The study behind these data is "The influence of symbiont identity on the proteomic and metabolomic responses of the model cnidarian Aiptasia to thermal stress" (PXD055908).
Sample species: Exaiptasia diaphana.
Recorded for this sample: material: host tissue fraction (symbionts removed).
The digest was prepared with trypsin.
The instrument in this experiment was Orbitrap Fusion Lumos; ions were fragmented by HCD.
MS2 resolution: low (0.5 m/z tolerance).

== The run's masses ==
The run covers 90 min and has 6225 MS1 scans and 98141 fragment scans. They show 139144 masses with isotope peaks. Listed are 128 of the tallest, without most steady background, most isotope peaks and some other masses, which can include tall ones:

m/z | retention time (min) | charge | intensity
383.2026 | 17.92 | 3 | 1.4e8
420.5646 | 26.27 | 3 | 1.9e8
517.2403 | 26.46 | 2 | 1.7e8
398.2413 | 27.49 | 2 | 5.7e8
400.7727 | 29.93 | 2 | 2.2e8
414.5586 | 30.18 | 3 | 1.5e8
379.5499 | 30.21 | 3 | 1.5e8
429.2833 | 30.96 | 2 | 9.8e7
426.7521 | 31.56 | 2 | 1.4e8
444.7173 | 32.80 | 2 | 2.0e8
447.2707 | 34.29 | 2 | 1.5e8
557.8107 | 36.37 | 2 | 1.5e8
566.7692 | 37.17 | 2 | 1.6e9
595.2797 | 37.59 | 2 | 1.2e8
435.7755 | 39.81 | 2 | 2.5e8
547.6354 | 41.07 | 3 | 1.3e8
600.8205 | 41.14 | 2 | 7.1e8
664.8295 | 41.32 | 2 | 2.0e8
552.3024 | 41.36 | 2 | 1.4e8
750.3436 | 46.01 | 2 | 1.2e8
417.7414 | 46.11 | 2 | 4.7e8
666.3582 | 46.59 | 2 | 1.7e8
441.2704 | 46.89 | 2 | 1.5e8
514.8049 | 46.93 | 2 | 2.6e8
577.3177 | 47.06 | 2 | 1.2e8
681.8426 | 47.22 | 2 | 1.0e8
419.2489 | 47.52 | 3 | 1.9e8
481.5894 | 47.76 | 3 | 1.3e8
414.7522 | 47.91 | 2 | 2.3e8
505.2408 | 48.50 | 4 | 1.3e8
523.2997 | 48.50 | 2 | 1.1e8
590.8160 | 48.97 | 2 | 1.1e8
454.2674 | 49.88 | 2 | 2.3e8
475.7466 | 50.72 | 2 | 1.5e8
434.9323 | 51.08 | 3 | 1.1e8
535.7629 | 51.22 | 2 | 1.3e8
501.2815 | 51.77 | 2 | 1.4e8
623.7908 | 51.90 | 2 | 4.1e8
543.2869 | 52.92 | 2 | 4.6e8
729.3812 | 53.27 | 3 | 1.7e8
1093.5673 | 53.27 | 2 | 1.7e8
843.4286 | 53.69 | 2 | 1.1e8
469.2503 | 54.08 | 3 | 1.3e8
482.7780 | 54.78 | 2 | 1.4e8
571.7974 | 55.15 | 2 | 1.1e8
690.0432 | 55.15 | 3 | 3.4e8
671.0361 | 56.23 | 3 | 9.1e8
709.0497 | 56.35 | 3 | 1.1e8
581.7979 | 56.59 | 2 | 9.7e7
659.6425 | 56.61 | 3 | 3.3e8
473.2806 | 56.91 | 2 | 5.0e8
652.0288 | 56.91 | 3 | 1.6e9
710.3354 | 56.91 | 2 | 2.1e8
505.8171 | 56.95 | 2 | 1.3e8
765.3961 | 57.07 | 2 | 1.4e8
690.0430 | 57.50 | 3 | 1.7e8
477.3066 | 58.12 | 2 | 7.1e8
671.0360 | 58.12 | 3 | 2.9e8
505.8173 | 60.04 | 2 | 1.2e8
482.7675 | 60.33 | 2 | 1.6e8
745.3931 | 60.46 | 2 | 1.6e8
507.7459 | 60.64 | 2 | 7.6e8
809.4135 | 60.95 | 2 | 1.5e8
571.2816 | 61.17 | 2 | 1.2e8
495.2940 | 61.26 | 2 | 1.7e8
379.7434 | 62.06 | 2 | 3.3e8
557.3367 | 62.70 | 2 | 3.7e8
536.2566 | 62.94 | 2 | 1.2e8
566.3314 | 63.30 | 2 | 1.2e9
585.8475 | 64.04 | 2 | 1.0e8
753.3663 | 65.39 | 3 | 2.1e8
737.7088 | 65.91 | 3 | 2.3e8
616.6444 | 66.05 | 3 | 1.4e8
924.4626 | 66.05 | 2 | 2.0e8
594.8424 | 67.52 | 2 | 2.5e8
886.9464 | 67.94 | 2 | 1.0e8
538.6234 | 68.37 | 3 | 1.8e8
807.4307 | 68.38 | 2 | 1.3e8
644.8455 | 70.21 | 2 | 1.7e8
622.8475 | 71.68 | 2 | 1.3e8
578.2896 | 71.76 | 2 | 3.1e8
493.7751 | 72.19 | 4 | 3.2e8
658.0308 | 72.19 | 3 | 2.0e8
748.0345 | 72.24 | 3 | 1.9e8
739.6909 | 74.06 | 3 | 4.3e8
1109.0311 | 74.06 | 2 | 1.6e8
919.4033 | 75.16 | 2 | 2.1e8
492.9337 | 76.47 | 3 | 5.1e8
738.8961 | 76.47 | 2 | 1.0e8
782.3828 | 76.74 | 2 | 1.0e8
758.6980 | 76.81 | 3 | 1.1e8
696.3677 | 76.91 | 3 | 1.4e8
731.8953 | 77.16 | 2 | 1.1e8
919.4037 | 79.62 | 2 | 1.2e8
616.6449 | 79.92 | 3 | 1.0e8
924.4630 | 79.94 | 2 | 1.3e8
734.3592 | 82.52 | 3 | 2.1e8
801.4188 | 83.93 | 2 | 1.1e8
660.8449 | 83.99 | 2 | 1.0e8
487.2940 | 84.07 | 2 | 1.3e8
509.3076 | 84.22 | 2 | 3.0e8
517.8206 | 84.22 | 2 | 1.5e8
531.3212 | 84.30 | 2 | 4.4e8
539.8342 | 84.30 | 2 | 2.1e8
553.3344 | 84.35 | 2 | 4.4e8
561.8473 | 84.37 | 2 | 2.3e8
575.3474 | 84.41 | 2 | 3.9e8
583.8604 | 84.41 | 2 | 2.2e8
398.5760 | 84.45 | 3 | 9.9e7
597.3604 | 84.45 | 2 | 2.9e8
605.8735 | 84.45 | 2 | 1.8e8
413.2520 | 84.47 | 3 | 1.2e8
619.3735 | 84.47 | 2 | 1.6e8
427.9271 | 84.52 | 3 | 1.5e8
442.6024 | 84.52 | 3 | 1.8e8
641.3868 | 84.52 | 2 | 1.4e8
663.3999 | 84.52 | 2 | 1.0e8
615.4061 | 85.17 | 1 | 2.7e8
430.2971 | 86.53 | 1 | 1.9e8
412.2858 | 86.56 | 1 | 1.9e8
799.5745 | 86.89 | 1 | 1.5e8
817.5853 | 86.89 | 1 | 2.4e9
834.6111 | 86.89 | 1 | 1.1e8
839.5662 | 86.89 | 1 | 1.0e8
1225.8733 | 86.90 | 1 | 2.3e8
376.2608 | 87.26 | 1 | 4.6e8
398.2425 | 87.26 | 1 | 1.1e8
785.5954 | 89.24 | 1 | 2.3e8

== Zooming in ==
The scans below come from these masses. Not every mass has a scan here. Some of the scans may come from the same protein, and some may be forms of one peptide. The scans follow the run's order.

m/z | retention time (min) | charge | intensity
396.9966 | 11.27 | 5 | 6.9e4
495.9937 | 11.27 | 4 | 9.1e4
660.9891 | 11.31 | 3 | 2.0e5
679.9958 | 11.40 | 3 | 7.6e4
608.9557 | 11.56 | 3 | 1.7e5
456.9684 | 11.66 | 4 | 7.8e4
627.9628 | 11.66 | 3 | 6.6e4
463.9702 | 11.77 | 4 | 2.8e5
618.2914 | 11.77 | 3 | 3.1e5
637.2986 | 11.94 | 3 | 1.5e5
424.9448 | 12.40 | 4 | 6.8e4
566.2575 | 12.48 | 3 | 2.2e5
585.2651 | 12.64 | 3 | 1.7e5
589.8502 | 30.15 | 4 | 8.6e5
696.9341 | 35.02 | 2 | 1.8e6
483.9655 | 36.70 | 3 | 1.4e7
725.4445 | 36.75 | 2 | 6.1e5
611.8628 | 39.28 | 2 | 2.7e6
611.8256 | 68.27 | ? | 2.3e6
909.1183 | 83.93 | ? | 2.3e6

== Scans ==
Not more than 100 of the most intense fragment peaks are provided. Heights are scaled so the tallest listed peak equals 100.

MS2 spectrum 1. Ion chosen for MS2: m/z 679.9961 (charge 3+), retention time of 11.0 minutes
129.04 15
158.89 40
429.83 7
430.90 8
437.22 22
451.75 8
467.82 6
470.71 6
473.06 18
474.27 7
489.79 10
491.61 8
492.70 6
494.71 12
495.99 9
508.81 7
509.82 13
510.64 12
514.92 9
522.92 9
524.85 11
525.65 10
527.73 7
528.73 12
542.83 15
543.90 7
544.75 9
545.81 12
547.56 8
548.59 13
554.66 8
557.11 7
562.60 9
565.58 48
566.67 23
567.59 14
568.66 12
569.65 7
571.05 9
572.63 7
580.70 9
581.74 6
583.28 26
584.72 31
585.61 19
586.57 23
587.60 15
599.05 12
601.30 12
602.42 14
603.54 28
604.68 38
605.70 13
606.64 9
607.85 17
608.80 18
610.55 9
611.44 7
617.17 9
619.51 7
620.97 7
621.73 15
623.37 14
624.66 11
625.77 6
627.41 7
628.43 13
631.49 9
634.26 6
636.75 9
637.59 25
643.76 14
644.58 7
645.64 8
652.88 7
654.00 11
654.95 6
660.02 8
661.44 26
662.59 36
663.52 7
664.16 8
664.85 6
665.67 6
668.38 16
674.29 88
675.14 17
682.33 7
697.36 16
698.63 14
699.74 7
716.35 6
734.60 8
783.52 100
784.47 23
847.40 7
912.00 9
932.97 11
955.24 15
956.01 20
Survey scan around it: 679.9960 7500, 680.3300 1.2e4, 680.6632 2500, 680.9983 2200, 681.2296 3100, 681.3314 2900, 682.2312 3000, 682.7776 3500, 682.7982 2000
Putative peptide: KSEKPGH(cam)GGDDEQTPSRR (prob. 0.35); alternatively KSEKPGHGGD(cam)DEQTPSRR (prob. 0.35); alternatively anything else (prob. 0.30)
The fragments leave the site open.
Annotation for the first candidate: 565.58 is y15^3+ | 580.70 is y10^2+ | 583.28 is b11^2+ | 627.41 is b6 | 674.29 is p-H2O^3+ | 783.52 is y14^2+ | 847.40 is y15^2+ | 912.00 is y16^2+

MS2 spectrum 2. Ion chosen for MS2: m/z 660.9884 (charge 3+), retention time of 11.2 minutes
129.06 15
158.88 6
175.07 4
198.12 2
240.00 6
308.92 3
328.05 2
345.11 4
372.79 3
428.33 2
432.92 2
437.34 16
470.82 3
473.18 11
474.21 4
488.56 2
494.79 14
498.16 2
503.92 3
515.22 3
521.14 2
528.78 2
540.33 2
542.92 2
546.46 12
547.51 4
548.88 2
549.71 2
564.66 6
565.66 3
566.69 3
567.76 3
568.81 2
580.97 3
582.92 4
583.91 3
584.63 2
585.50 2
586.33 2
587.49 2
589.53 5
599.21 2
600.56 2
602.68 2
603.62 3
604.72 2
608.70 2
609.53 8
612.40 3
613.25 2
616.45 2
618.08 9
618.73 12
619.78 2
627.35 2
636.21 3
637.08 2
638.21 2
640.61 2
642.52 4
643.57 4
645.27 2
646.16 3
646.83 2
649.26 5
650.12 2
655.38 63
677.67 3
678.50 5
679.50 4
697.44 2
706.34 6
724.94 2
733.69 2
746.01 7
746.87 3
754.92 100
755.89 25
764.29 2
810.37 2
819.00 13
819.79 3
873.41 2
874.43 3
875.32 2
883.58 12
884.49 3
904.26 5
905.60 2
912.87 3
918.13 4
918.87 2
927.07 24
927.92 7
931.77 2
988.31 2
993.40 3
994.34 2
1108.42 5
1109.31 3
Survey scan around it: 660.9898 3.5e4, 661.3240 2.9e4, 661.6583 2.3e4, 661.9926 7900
Putative peptide: KSEKPGHGGDDEQTPSRR (prob. 0.99)
Annotation: 175.07 is y1 | 345.11 is b3 | 437.34 is y7^2+ | 473.18 is b4 | 474.21 is b4 iso1 | 494.79 is y8^2+ | 515.22 is y4 | 546.46 is y15^3+ or b11-NH3^2+ | 580.97 is y10^2+ | 609.53 is y11^2+ | 616.45 is y5 | 655.38 is p-H2O^3+ | 706.34 is y13^2+ | 754.92 is y14^2+ | 819.00 is y15^2+ | 883.58 is y16^2+ | 927.07 is y17^2+ | 993.40 is b10 | 994.34 is b10 iso1 | 1108.42 is b11 | 1109.31 is b11 iso1

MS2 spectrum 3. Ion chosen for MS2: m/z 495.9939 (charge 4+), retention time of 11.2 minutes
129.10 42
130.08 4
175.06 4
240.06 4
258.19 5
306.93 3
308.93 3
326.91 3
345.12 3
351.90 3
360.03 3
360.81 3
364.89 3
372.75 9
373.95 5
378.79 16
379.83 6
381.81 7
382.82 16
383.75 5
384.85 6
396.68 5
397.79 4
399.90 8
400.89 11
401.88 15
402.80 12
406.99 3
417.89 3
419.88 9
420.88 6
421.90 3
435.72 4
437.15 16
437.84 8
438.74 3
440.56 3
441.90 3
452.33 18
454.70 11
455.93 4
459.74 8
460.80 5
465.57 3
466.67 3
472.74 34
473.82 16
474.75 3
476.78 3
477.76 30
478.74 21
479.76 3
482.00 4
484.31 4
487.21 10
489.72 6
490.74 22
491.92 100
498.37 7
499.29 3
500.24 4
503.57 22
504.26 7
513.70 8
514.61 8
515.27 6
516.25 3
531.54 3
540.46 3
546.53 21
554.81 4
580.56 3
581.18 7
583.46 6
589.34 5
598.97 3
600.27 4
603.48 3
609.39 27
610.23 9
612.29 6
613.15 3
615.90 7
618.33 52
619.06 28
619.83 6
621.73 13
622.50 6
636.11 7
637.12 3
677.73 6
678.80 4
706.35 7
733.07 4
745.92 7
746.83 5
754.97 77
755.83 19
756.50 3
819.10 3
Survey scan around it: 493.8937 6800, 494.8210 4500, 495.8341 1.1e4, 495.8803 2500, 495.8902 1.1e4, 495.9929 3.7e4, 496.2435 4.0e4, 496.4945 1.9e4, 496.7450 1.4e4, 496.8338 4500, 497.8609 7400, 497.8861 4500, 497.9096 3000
The same neutral mass as scan 2, at another charge and at about the same time. Shared peaks include that scan's b3, y1, y4, y7^2+ and y14^2+.
Putative peptide: KSEKPGHGGDDEQTPSRR (prob. 0.99)
Annotation: 175.06 is y1 | 345.12 is b3 | 372.75 is y6^2+ | 382.82 is b7^2+ | 437.15 is y7^2+ | 452.33 is y12^3+ | 491.92 is p-H2O^4+ | 503.57 is y14^3+ | 515.27 is y4 | 546.53 is y15^3+ or b11-NH3^2+ | 609.39 is y11^2+ or b6-H2O | 618.33 is y17^3+ | 754.97 is y14^2+

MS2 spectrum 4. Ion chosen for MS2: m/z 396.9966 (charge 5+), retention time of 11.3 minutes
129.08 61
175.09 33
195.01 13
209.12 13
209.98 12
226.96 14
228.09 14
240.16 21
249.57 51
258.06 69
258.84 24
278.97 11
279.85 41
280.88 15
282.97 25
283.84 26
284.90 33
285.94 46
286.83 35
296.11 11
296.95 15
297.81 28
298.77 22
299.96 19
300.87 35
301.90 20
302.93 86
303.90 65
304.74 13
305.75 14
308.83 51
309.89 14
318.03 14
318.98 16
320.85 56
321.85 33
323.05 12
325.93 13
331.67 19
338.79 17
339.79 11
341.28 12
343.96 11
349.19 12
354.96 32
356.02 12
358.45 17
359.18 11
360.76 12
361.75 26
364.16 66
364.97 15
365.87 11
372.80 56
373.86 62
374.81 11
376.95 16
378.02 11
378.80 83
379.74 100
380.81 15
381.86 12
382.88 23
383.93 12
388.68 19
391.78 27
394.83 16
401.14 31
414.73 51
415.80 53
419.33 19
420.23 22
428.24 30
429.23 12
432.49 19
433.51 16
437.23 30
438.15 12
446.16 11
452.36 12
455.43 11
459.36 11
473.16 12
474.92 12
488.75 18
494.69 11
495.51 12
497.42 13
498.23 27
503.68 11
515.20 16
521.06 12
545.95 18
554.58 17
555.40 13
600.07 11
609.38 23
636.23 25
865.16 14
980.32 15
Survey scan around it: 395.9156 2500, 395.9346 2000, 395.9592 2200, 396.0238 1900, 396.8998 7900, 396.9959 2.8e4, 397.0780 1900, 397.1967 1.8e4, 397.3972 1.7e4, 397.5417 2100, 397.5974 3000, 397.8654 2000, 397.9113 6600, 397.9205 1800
Same neutral mass as scan 3, in a different charge state and at about the same time. The peaks in common include that scan's b7^2+, y1, y4, y6^2+ and y7^2+.
Putative peptide: KSEKPGHGGDDEQTPSRR (prob. 0.99)
Annotation: 175.09 is y1 | 285.94 is b5^2+ | 308.83 is y5^2+ | 372.80 is y6^2+ | 382.88 is b7^2+ | 437.23 is y7^2+ | 473.16 is b4 | 515.20 is y4 | 609.38 is y11^2+ or b6-H2O

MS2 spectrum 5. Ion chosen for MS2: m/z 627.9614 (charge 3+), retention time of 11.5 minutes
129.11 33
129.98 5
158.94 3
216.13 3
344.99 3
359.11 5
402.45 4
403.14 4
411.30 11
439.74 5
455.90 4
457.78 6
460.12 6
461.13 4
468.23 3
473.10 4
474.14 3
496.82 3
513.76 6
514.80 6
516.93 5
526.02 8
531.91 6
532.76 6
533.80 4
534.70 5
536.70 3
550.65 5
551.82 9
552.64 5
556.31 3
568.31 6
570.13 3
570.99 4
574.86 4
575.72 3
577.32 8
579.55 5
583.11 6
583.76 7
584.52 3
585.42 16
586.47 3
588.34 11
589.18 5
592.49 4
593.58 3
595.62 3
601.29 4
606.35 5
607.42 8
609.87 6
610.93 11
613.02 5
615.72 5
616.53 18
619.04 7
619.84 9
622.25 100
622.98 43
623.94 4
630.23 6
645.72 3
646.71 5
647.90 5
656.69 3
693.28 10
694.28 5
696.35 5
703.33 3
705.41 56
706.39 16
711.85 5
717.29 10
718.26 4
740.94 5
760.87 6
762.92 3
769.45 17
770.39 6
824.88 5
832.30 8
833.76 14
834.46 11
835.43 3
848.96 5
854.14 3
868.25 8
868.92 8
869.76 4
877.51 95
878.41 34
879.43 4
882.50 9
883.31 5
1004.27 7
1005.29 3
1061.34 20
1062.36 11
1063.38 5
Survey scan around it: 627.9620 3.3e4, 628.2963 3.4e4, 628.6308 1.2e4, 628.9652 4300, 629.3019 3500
Against scan 2, the neutral mass is about 99.08 Da lighter. Shifted by that mass, divided by the ion's charge: that scan's y13^2+ to 656.69 (y12^2+ here), y14^2+ to 705.41 (y13^2+ here), y15^2+ to 769.45 (y14^2+ here), y16^2+ to 833.76 (y15^2+ here), y17^2+ to 877.51 (y16^2+ here).
Putative peptide: KSEKPGH(cam)GGDDEQTPSR (prob. 0.70); alternatively anything else (prob. 0.30)
Annotation: 216.13 is b2 | 411.30 is b7^2+ | 460.12 is y4 | 468.23 is b9^2+ | 526.02 is b10^2+ | 585.42 is y16^3+ | 588.34 is y5 | 589.18 is y5 iso1 | 622.25 is p-H2O^3+ | 656.69 is y12^2+ | 705.41 is y13^2+ | 717.29 is y6 | 718.26 is y6 iso1 | 769.45 is y14^2+ | 832.30 is y7 | 833.76 is y15^2+ | 877.51 is y16^2+ | 1004.27 is y9 | 1005.29 is y9 iso1 | 1061.34 is y10 | 1062.36 is y10 iso1

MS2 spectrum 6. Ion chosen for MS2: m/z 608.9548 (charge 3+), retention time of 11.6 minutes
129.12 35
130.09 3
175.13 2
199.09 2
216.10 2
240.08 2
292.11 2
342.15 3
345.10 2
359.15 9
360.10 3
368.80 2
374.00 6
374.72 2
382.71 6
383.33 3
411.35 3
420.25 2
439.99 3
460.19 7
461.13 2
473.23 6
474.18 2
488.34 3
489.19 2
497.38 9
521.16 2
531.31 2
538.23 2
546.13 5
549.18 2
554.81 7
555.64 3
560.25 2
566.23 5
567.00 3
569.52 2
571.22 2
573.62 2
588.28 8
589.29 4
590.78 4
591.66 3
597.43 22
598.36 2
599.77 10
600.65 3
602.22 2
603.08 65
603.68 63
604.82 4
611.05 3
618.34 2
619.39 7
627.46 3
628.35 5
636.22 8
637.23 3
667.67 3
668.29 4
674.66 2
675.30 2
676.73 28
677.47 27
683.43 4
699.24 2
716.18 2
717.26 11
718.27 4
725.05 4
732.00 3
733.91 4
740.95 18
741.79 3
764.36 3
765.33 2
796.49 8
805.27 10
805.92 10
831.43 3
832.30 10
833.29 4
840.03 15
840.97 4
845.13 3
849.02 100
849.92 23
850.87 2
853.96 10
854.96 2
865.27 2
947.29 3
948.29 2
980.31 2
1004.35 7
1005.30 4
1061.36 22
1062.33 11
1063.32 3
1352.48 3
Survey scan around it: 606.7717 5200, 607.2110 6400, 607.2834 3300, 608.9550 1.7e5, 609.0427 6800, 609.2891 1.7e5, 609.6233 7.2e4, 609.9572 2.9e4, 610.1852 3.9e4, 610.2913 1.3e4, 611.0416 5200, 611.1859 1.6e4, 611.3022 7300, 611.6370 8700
Against scan 2, the neutral mass is about 156.10 Da lighter. Recurring here: that scan's b3, b4 and y1. Shifted by that mass, divided by the ion's charge: that scan's y4 to 359.15 (y3 here), y5 to 460.19 (y4 here), y13^2+ to 628.35 (y12^2+ here), y14^2+ to 676.73 (y13^2+ here), y15^2+ to 740.95 (y14^2+ here).
Putative peptide: KSEKPGHGGDDEQTPSR (prob. 0.99)
Annotation: 175.13 is y1 | 216.10 is b2 | 342.15 is y3-NH3 | 345.10 is b3 | 359.15 is y3 | 360.10 is y3 iso1 | 382.71 is b7^2+ | 411.35 is b8^2+ | 460.19 is y4 | 461.13 is y4 iso1 | 473.23 is b4 | 497.38 is b10^2+ | 554.81 is b11^2+ | 588.28 is y5 | 589.29 is y5 iso1 | 599.77 is y11^2+ | 603.08 is p-H2O^3+ | 628.35 is y12^2+ | 676.73 is y13^2+ | 683.43 is b13^2+ | 717.26 is y6 | 718.27 is y6 iso1 | 733.91 is b14^2+ | 740.95 is y14^2+ | 764.36 is b7 | 765.33 is b7 iso1 | 805.27 is y15^2+ | 832.30 is y7 | 833.29 is y7 iso1 | 840.03 is y16-H2O^2+ | 849.02 is y16^2+ | 947.29 is y8 | 948.29 is y8 iso1 | 1004.35 is y9 | 1005.30 is y9 iso1 | 1061.36 is y10 | 1062.33 is y10 iso1 | 1352.48 is y13

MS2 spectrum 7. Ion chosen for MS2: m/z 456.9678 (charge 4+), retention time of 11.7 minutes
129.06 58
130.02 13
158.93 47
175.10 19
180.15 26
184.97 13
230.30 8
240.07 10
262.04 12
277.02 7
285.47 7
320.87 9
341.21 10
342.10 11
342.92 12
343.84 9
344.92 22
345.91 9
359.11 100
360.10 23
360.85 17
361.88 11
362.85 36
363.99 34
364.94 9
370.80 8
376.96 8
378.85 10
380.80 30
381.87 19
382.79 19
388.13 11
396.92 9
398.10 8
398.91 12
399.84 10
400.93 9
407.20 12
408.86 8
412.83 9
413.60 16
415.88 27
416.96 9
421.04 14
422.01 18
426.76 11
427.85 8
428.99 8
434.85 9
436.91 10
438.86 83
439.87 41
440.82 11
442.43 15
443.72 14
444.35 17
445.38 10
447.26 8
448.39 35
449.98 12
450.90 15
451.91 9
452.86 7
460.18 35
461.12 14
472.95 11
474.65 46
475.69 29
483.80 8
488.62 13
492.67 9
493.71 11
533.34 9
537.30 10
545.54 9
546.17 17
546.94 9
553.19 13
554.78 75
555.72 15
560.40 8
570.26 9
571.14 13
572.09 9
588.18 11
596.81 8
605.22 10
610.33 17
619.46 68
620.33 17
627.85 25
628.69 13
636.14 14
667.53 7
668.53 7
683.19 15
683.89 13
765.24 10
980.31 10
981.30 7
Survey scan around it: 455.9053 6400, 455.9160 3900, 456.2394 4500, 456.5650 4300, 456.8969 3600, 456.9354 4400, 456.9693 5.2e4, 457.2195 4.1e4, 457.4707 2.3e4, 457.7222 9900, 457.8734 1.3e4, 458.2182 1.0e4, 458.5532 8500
The same neutral mass as scan 6, at another charge and at about the same time. The peaks in common include scan 6's b7^2+, b11^2+, b13^2+, y1, y3, y4 and y5.
Putative peptide: KSEKPGHGGDDEQTPSR (prob. 0.99)
Annotation: 175.10 is y1 | 262.04 is y2 | 359.11 is y3 | 360.10 is y3 iso1 | 382.79 is b7^2+ | 460.18 is y4 | 461.12 is y4 iso1 | 474.65 is y8^2+ | 554.78 is b11^2+ | 570.26 is b5 | 588.18 is y5 | 610.33 is b12-H2O^2+ or b6-NH3 | 619.46 is b12^2+ | 683.19 is b13^2+

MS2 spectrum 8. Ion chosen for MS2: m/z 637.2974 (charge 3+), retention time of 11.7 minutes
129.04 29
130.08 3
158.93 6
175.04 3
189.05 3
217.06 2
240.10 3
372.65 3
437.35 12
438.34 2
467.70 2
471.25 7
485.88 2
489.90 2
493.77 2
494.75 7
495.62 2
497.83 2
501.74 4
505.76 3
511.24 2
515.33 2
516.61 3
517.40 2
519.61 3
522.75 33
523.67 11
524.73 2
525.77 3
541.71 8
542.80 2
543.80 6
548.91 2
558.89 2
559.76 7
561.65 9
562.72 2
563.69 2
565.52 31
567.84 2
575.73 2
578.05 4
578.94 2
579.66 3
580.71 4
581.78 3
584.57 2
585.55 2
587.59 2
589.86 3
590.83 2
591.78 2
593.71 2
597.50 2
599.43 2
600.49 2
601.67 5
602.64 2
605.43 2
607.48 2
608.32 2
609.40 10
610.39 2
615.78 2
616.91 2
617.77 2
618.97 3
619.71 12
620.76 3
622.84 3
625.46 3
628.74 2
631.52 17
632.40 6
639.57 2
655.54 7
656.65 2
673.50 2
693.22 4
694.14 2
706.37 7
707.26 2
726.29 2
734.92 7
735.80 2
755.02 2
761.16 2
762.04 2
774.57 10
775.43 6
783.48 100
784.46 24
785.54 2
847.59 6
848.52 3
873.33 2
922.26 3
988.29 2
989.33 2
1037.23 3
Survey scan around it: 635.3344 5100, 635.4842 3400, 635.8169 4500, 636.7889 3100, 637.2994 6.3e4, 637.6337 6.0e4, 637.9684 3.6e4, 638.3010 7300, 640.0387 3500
Compared with scan 2, the neutral mass is about 71.07 Da lighter. Shared peaks include that scan's y1, y7^2+, y8^2+ and y11^2+. Shifted by that mass, divided by the ion's charge: that scan's b10 to 922.26 (b9 here), y15^2+ to 783.48 (y14^2+ here), y16^2+ to 847.59 (y15^2+ here).
Putative peptide: SEKPGH(cam)GGDDEQTPSRR (prob. 0.65); alternatively SEKPGHGGD(cam)DEQTPSRR (prob. 0.05); alternatively anything else (prob. 0.30)
The fragments leave the site open.
Annotation for the first candidate: 175.04 is y1 | 189.05 is a2 | 217.06 is b2 | 437.35 is y7^2+ | 494.75 is y8^2+ | 522.75 is y14^3+ | 565.52 is y15^3+ | 609.40 is y11^2+ | 631.52 is p-H2O^3+ | 693.22 is b6 | 694.14 is b6 iso1 | 706.37 is y12^2+ | 734.92 is y13^2+ | 774.57 is y14-H2O^2+ | 783.48 is y14^2+ | 847.59 is y15^2+ | 922.26 is b9

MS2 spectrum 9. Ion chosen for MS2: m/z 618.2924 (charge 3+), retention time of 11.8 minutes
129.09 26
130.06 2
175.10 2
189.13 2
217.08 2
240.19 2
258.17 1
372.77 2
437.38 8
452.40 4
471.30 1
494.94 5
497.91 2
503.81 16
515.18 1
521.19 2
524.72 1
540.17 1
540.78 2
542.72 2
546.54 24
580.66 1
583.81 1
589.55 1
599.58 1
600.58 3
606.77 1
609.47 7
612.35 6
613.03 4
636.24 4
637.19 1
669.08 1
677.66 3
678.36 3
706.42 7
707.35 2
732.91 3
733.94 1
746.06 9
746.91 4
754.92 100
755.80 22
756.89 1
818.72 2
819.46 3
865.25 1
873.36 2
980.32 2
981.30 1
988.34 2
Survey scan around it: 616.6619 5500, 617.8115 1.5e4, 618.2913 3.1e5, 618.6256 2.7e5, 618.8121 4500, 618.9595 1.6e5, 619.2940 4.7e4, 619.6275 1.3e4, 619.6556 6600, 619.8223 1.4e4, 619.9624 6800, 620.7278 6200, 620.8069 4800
Relative to scan 2, this peptide measures about 128.09 Da lighter. Recurring here: that scan's y1, y7^2+, y8^2+, y11^2+, y13^2+ and y14^2+.
Putative peptide: SEKPGHGGDDEQTPSRR (prob. 0.99)
Annotation: 175.10 is y1 | 189.13 is a2 | 437.38 is y7^2+ | 452.40 is y12^3+ | 494.94 is y8^2+ | 503.81 is y14^3+ | 546.54 is y15^3+ or b11-H2O^2+ | 609.47 is y11^2+ | 612.35 is p-H2O^3+ | 636.24 is b6 | 637.19 is b6 iso1 | 677.66 is y12^2+ | 706.42 is y13^2+ | 746.06 is y14-H2O^2+ | 754.92 is y14^2+

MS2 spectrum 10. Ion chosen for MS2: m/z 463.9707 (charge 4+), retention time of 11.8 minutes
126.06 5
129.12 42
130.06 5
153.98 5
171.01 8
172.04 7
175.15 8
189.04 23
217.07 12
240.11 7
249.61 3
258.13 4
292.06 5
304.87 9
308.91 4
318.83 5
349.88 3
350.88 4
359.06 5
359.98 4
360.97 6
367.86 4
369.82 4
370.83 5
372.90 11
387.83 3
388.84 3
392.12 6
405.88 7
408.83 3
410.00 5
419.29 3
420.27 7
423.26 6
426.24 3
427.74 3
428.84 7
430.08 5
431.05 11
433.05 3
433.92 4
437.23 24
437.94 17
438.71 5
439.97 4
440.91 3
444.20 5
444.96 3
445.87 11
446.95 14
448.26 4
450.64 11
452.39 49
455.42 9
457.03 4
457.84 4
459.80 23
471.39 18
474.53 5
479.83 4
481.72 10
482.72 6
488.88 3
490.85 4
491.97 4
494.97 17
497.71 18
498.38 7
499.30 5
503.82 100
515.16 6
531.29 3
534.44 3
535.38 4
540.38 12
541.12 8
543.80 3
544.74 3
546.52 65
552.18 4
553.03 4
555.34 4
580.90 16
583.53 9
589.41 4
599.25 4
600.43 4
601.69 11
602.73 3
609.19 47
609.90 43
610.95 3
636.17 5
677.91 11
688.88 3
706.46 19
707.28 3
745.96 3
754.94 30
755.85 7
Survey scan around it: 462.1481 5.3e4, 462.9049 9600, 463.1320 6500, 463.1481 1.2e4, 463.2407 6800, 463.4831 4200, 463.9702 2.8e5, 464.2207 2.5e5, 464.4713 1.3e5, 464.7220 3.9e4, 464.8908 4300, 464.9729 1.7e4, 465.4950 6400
Same neutral mass as scan 9, in a different charge state and at about the same time. Recurring here: scan 9's y7^2+, y8^2+, y11^2+, y12^2+, y12^3+, y13^2+, y14^2+ and y14^3+.
Putative peptide: SEKPGHGGDDEQTPSRR (prob. 0.99)
Annotation: 175.15 is y1 | 189.04 is a2 | 217.07 is b2 | 372.90 is y6^2+ | 437.23 is y7^2+ | 452.39 is y12^3+ | 459.80 is p-H2O^4+ | 471.39 is y13^3+ or a5 | 481.72 is b10-H2O^2+ | 494.97 is y8^2+ | 503.82 is y14^3+ | 546.52 is y15^3+ or b11-H2O^2+ | 580.90 is y10^2+ | 609.19 is y11^2+ | 677.91 is y12^2+ | 706.46 is y13^2+ | 754.94 is y14^2+

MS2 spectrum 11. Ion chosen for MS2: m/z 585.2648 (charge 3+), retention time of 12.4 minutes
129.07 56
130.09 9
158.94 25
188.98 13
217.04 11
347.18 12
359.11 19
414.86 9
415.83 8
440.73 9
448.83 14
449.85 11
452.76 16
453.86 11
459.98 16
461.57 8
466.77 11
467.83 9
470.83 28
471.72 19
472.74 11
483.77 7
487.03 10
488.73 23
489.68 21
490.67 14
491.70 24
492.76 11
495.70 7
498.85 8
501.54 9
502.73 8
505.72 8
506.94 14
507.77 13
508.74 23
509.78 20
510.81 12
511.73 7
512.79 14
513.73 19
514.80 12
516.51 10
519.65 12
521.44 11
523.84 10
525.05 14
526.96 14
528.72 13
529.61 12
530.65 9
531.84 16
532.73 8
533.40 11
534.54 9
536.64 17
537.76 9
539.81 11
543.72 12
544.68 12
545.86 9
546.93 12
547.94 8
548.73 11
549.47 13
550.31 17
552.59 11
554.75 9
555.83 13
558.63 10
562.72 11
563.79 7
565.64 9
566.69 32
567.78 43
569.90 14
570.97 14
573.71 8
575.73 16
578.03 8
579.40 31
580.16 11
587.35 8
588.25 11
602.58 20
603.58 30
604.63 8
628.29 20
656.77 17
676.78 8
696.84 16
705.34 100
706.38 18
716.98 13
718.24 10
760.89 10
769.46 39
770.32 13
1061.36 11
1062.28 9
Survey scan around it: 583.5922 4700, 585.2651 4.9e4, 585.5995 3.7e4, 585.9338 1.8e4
Putative peptide: SEKPGH(cam)GGDDEQTPSR (prob. 0.45); alternatively SEKPGHGGD(cam)DEQTPSR (prob. 0.15); alternatively SEKPGHGGDDE(cam)QTPSR (prob. 0.05); alternatively SEKPGHGGDD(cam)EQTPSR (prob. 0.05); alternatively anything else (prob. 0.30)
The fragments leave the site open.
Annotation for the first candidate: 217.04 is b2 | 359.11 is y3 | 579.40 is p-H2O^3+ | 588.25 is y5 | 628.29 is y11^2+ | 656.77 is y12^2+ | 705.34 is y13^2+ | 769.46 is y14^2+ | 1061.36 is y10 | 1062.28 is y10 iso1

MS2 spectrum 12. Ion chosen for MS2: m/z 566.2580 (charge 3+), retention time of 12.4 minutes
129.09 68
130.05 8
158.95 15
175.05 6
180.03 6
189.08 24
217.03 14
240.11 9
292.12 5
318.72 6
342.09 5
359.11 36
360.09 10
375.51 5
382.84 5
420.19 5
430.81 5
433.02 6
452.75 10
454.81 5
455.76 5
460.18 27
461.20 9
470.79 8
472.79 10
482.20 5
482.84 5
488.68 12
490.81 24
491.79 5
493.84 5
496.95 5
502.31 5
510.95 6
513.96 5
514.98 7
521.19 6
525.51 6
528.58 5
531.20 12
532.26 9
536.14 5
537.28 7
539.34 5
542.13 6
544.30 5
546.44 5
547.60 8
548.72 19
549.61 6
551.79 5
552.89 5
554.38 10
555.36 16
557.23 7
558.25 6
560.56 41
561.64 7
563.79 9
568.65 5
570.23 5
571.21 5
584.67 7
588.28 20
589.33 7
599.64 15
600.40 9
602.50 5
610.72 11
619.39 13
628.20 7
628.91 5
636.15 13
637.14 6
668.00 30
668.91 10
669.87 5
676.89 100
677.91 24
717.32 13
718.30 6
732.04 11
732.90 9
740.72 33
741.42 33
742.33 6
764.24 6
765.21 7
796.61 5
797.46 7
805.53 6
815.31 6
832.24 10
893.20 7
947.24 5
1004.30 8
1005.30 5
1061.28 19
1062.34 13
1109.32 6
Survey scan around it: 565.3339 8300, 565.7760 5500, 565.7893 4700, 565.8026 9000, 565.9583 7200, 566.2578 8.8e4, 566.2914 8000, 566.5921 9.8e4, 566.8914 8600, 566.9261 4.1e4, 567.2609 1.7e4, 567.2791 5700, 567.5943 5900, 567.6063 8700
Relative to scan 7, the neutral mass is about 128.09 Da lighter. The peaks in common include that scan's y1, y3, y4 and y5. Shifted by that mass, divided by the ion's charge: that scan's b11^2+ to 490.81 (b10^2+ here), b12^2+ to 555.36 (b11^2+ here).
Putative peptide: SEKPGHGGDDEQTPSR (prob. 0.99)
Annotation: 175.05 is y1 | 189.08 is a2 | 217.03 is b2 | 342.09 is y3-NH3 | 359.11 is y3 | 360.09 is y3 iso1 | 460.18 is y4 | 461.20 is y4 iso1 | 490.81 is b10^2+ | 531.20 is y10^2+ | 555.36 is b11^2+ | 560.56 is p-H2O^3+ | 570.23 is y5-H2O | 588.28 is y5 | 589.33 is y5 iso1 | 599.64 is y11^2+ | 610.72 is b12-NH3^2+ or b12-H2O^2+ | 619.39 is b12^2+ or y12-H2O^2+ | 628.20 is y12^2+ | 636.15 is b6 | 637.14 is b6 iso1 | 676.89 is y13^2+ | 717.32 is y6 | 740.72 is y14^2+ | 815.31 is y7-NH3 | 832.24 is y7 | 1004.30 is y9 | 1005.30 is y9 iso1 | 1061.28 is y10 | 1062.34 is y10 iso1 | 1109.32 is b11

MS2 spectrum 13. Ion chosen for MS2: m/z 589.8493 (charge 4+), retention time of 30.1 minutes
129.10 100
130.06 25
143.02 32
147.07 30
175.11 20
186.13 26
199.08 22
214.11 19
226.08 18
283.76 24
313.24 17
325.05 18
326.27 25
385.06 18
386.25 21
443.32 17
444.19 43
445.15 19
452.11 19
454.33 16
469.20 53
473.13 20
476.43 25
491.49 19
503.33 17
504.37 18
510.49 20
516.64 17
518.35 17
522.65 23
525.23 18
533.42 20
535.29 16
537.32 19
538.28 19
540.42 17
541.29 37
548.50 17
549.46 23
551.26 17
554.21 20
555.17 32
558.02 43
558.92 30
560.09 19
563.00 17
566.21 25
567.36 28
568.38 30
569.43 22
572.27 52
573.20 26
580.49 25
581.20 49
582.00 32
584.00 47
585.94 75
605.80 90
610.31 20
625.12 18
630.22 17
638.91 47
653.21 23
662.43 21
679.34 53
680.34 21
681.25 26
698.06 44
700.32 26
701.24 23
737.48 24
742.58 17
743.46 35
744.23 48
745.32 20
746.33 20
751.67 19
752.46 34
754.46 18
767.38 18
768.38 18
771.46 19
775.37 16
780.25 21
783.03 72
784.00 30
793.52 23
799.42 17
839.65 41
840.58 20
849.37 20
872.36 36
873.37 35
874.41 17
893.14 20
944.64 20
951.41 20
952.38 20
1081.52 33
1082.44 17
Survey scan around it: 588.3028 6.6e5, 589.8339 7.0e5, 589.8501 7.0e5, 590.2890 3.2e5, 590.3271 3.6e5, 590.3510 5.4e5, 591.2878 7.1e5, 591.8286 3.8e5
Putative peptide: KPENPLIGIGKKPAAAAQKPAEK (prob. 0.99)
Annotation: 129.10 is y1-H2O | 147.07 is y1 | 226.08 is b2 | 283.76 is b5^2+ | 444.19 is y4 | 469.20 is b4 | 510.49 is b10^2+ | 541.29 is y11^2+ | 566.21 is b5 | 572.27 is y5 | 573.20 is y5 iso1 | 605.80 is y12^2+ | 679.34 is b6 | 680.34 is b6 iso1 | 698.06 is y14^2+ | 700.32 is y6 | 743.46 is y22^3+ | 754.46 is y15^2+ or y7-NH3 | 771.46 is y7 | 775.37 is b7-NH3 | 783.03 is y16^2+ | 793.52 is b16^2+ | 839.65 is y17^2+ | 849.37 is b8 | 893.14 is b18^2+ | 944.64 is y19^2+ | 1081.52 is y11 | 1082.44 is y11 iso1

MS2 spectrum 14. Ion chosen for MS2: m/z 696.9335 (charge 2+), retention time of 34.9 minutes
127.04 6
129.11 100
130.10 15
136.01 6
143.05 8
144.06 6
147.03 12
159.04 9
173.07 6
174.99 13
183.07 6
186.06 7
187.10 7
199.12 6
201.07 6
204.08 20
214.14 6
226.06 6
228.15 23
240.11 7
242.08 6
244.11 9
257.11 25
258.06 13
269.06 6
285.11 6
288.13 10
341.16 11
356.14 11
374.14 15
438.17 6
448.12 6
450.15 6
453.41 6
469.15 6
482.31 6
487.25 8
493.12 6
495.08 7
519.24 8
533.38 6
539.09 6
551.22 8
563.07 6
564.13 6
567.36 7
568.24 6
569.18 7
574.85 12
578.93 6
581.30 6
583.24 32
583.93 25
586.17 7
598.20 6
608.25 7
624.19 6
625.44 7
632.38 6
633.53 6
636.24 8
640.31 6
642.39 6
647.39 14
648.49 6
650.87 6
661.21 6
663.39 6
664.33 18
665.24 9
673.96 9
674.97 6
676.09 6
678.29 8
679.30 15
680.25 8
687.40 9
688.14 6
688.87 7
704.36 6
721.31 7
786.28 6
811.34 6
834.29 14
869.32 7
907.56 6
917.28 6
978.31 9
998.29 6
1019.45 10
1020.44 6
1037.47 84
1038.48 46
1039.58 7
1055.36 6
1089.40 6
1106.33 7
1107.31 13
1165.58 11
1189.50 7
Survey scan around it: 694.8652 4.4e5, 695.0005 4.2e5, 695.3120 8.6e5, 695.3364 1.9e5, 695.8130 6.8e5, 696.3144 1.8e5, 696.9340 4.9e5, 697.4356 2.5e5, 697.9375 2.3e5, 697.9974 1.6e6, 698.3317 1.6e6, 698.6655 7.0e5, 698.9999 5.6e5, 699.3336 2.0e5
Putative peptide: VKKPENPLIGIGK (prob. 0.99)
Annotation: 129.11 is y1-H2O | 147.03 is y1 | 186.06 is y2-H2O | 187.10 is y2-NH3 | 204.08 is y2 | 228.15 is b2 | 356.14 is b3 | 374.14 is y4 | 487.25 is y5 | 519.24 is y10^2+ | 583.24 is y11^2+ | 647.39 is y12^2+ | 678.29 is b6-H2O | 679.30 is b6-NH3 | 680.25 is b6-NH3 iso1 | 811.34 is y8 | 1019.45 is b9 or y10-H2O | 1037.47 is y10 | 1038.48 is y10 iso1 | 1165.58 is y11

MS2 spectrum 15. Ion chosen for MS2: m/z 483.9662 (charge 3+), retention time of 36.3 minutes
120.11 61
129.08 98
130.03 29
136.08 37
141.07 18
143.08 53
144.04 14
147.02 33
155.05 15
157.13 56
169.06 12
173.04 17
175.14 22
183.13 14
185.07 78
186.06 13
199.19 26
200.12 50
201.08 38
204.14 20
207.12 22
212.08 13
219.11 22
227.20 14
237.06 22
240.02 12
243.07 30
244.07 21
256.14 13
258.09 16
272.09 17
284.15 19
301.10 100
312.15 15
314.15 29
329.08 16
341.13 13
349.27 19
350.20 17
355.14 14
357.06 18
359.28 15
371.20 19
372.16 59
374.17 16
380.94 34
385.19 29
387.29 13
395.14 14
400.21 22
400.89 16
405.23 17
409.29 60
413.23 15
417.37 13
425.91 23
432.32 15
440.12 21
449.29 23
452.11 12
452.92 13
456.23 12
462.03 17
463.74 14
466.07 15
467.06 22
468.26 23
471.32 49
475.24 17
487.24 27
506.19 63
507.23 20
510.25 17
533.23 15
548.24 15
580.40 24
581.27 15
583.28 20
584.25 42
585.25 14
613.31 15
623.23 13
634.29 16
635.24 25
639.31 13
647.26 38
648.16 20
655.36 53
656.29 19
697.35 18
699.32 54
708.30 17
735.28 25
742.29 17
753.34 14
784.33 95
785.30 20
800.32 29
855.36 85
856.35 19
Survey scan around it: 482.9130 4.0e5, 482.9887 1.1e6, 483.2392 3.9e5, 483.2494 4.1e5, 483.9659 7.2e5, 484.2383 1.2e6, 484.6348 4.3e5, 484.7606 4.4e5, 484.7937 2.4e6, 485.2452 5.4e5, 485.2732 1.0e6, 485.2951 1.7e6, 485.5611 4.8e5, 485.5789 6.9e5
Compared with scan 14, the neutral mass is about 57.02 Da heavier. Recurring here: that scan's y1, y2, y4, y5 and y12^2+. Moved by the same mass: that scan's b3 to 413.23.
Putative peptide: (cam)-VKKPENPLIGIGK (prob. 0.90)
Annotation: 129.08 is a1 or y1-H2O | 143.08 is b2^2+ | 147.02 is y1 | 157.13 is b1 | 204.14 is y2 | 301.10 is y6^2+ | 349.27 is y7^2+ | 374.17 is y4 | 413.23 is b3 | 425.91 is b7^2+ | 487.24 is y5 | 510.25 is b4 | 639.31 is b5 | 647.26 is y12^2+ | 697.35 is y7 | 753.34 is b6

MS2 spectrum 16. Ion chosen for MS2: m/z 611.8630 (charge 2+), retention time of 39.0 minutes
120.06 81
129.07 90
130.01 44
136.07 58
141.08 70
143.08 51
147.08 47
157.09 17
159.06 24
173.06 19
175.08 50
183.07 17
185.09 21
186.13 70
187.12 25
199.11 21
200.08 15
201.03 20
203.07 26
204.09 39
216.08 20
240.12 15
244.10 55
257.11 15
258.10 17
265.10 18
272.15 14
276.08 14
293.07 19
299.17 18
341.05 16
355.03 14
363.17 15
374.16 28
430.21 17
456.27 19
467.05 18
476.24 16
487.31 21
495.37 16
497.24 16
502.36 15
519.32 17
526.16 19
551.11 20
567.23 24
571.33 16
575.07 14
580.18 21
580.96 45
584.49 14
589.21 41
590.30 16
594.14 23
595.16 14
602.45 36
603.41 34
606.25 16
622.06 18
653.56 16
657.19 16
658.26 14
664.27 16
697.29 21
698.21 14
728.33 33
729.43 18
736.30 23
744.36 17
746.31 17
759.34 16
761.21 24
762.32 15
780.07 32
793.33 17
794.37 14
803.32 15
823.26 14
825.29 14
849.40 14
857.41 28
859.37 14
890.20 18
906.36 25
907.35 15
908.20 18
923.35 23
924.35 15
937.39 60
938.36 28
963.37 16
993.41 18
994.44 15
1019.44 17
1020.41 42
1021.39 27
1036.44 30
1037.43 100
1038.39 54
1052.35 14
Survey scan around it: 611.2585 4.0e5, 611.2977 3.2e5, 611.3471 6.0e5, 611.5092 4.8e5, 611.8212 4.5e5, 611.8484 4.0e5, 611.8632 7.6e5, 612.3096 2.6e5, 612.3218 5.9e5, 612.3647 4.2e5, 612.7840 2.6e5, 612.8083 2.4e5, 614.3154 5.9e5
Relative to scan 14, this peptide measures about 170.14 Da lighter. Recurring here: that scan's y1, y2, y4, y5 and y10. Moved by the same mass: scan 14's b3 to 186.13 (b1 here).
Putative peptide: (cam)-KPENPLIGIGK (prob. 0.55); alternatively K(cam)PENPLIGIGK (prob. 0.35)
The fragments leave the site open.
Annotation for the first candidate: 129.07 is y1-H2O | 147.08 is y1 | 186.13 is b1 | 204.09 is y2 | 244.10 is y5^2+ | 265.10 is b2-H2O | 299.17 is y3-H2O | 374.16 is y4 | 487.31 is y5 | 526.16 is b4 | 606.25 is b5-NH3 | 736.30 is b6 | 849.40 is b7 | 1037.43 is y10 | 1038.39 is y10 iso1

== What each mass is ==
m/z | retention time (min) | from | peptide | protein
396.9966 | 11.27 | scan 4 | KSEKPGHGGDDEQTPSRR | Uncharacterized protein (A0A913YR76)
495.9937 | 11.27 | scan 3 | KSEKPGHGGDDEQTPSRR | Uncharacterized protein (A0A913YR76)
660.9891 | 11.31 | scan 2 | KSEKPGHGGDDEQTPSRR | Uncharacterized protein (A0A913YR76)
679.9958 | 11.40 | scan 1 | KSEKPGH(cam)GGDDEQTPSRR (only a guess) | Uncharacterized protein (A0A913YR76), if the peptide is right
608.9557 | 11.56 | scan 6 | KSEKPGHGGDDEQTPSR | Uncharacterized protein (A0A913YR76)
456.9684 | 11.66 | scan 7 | KSEKPGHGGDDEQTPSR | Uncharacterized protein (A0A913YR76)
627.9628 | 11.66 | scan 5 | KSEKPGH(cam)GGDDEQTPSR (uncertain) | Uncharacterized protein (A0A913YR76), if the peptide is right
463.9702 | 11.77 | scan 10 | SEKPGHGGDDEQTPSRR | Uncharacterized protein (A0A913YR76)
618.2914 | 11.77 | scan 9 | SEKPGHGGDDEQTPSRR | Uncharacterized protein (A0A913YR76)
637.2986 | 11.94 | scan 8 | SEKPGH(cam)GGDDEQTPSRR (uncertain) | Uncharacterized protein (A0A913YR76), if the peptide is right
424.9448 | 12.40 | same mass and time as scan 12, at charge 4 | SEKPGHGGDDEQTPSR | Uncharacterized protein (A0A913YR76)
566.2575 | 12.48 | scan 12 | SEKPGHGGDDEQTPSR | Uncharacterized protein (A0A913YR76)
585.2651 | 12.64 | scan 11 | SEKPGH(cam)GGDDEQTPSR (only a guess) | Uncharacterized protein (A0A913YR76), if the peptide is right
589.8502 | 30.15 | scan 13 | KPENPLIGIGKKPAAAAQKPAEK | Uncharacterized protein (A0A913YR76)
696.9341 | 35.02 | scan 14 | VKKPENPLIGIGK | Uncharacterized protein (A0A913YR76)
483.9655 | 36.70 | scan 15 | (cam)-VKKPENPLIGIGK | Uncharacterized protein (A0A913YR76)
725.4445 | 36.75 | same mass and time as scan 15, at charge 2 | (cam)-VKKPENPLIGIGK | Uncharacterized protein (A0A913YR76)
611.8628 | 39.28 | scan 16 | (cam)-KPENPLIGIGK (site uncertain) | Uncharacterized protein (A0A913YR76)
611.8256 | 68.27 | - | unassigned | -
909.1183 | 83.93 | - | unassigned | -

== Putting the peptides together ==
- Scans 2, 3, 4, 6, 7, 9, 10, 12, 13, 14, 15 and 16: 7 peptides of Uncharacterized protein (A0A913YR76). These scans cover residues 359-383 and 419-436 of its 447 residues. Scans 1, 5, 8 and 11 may belong here too.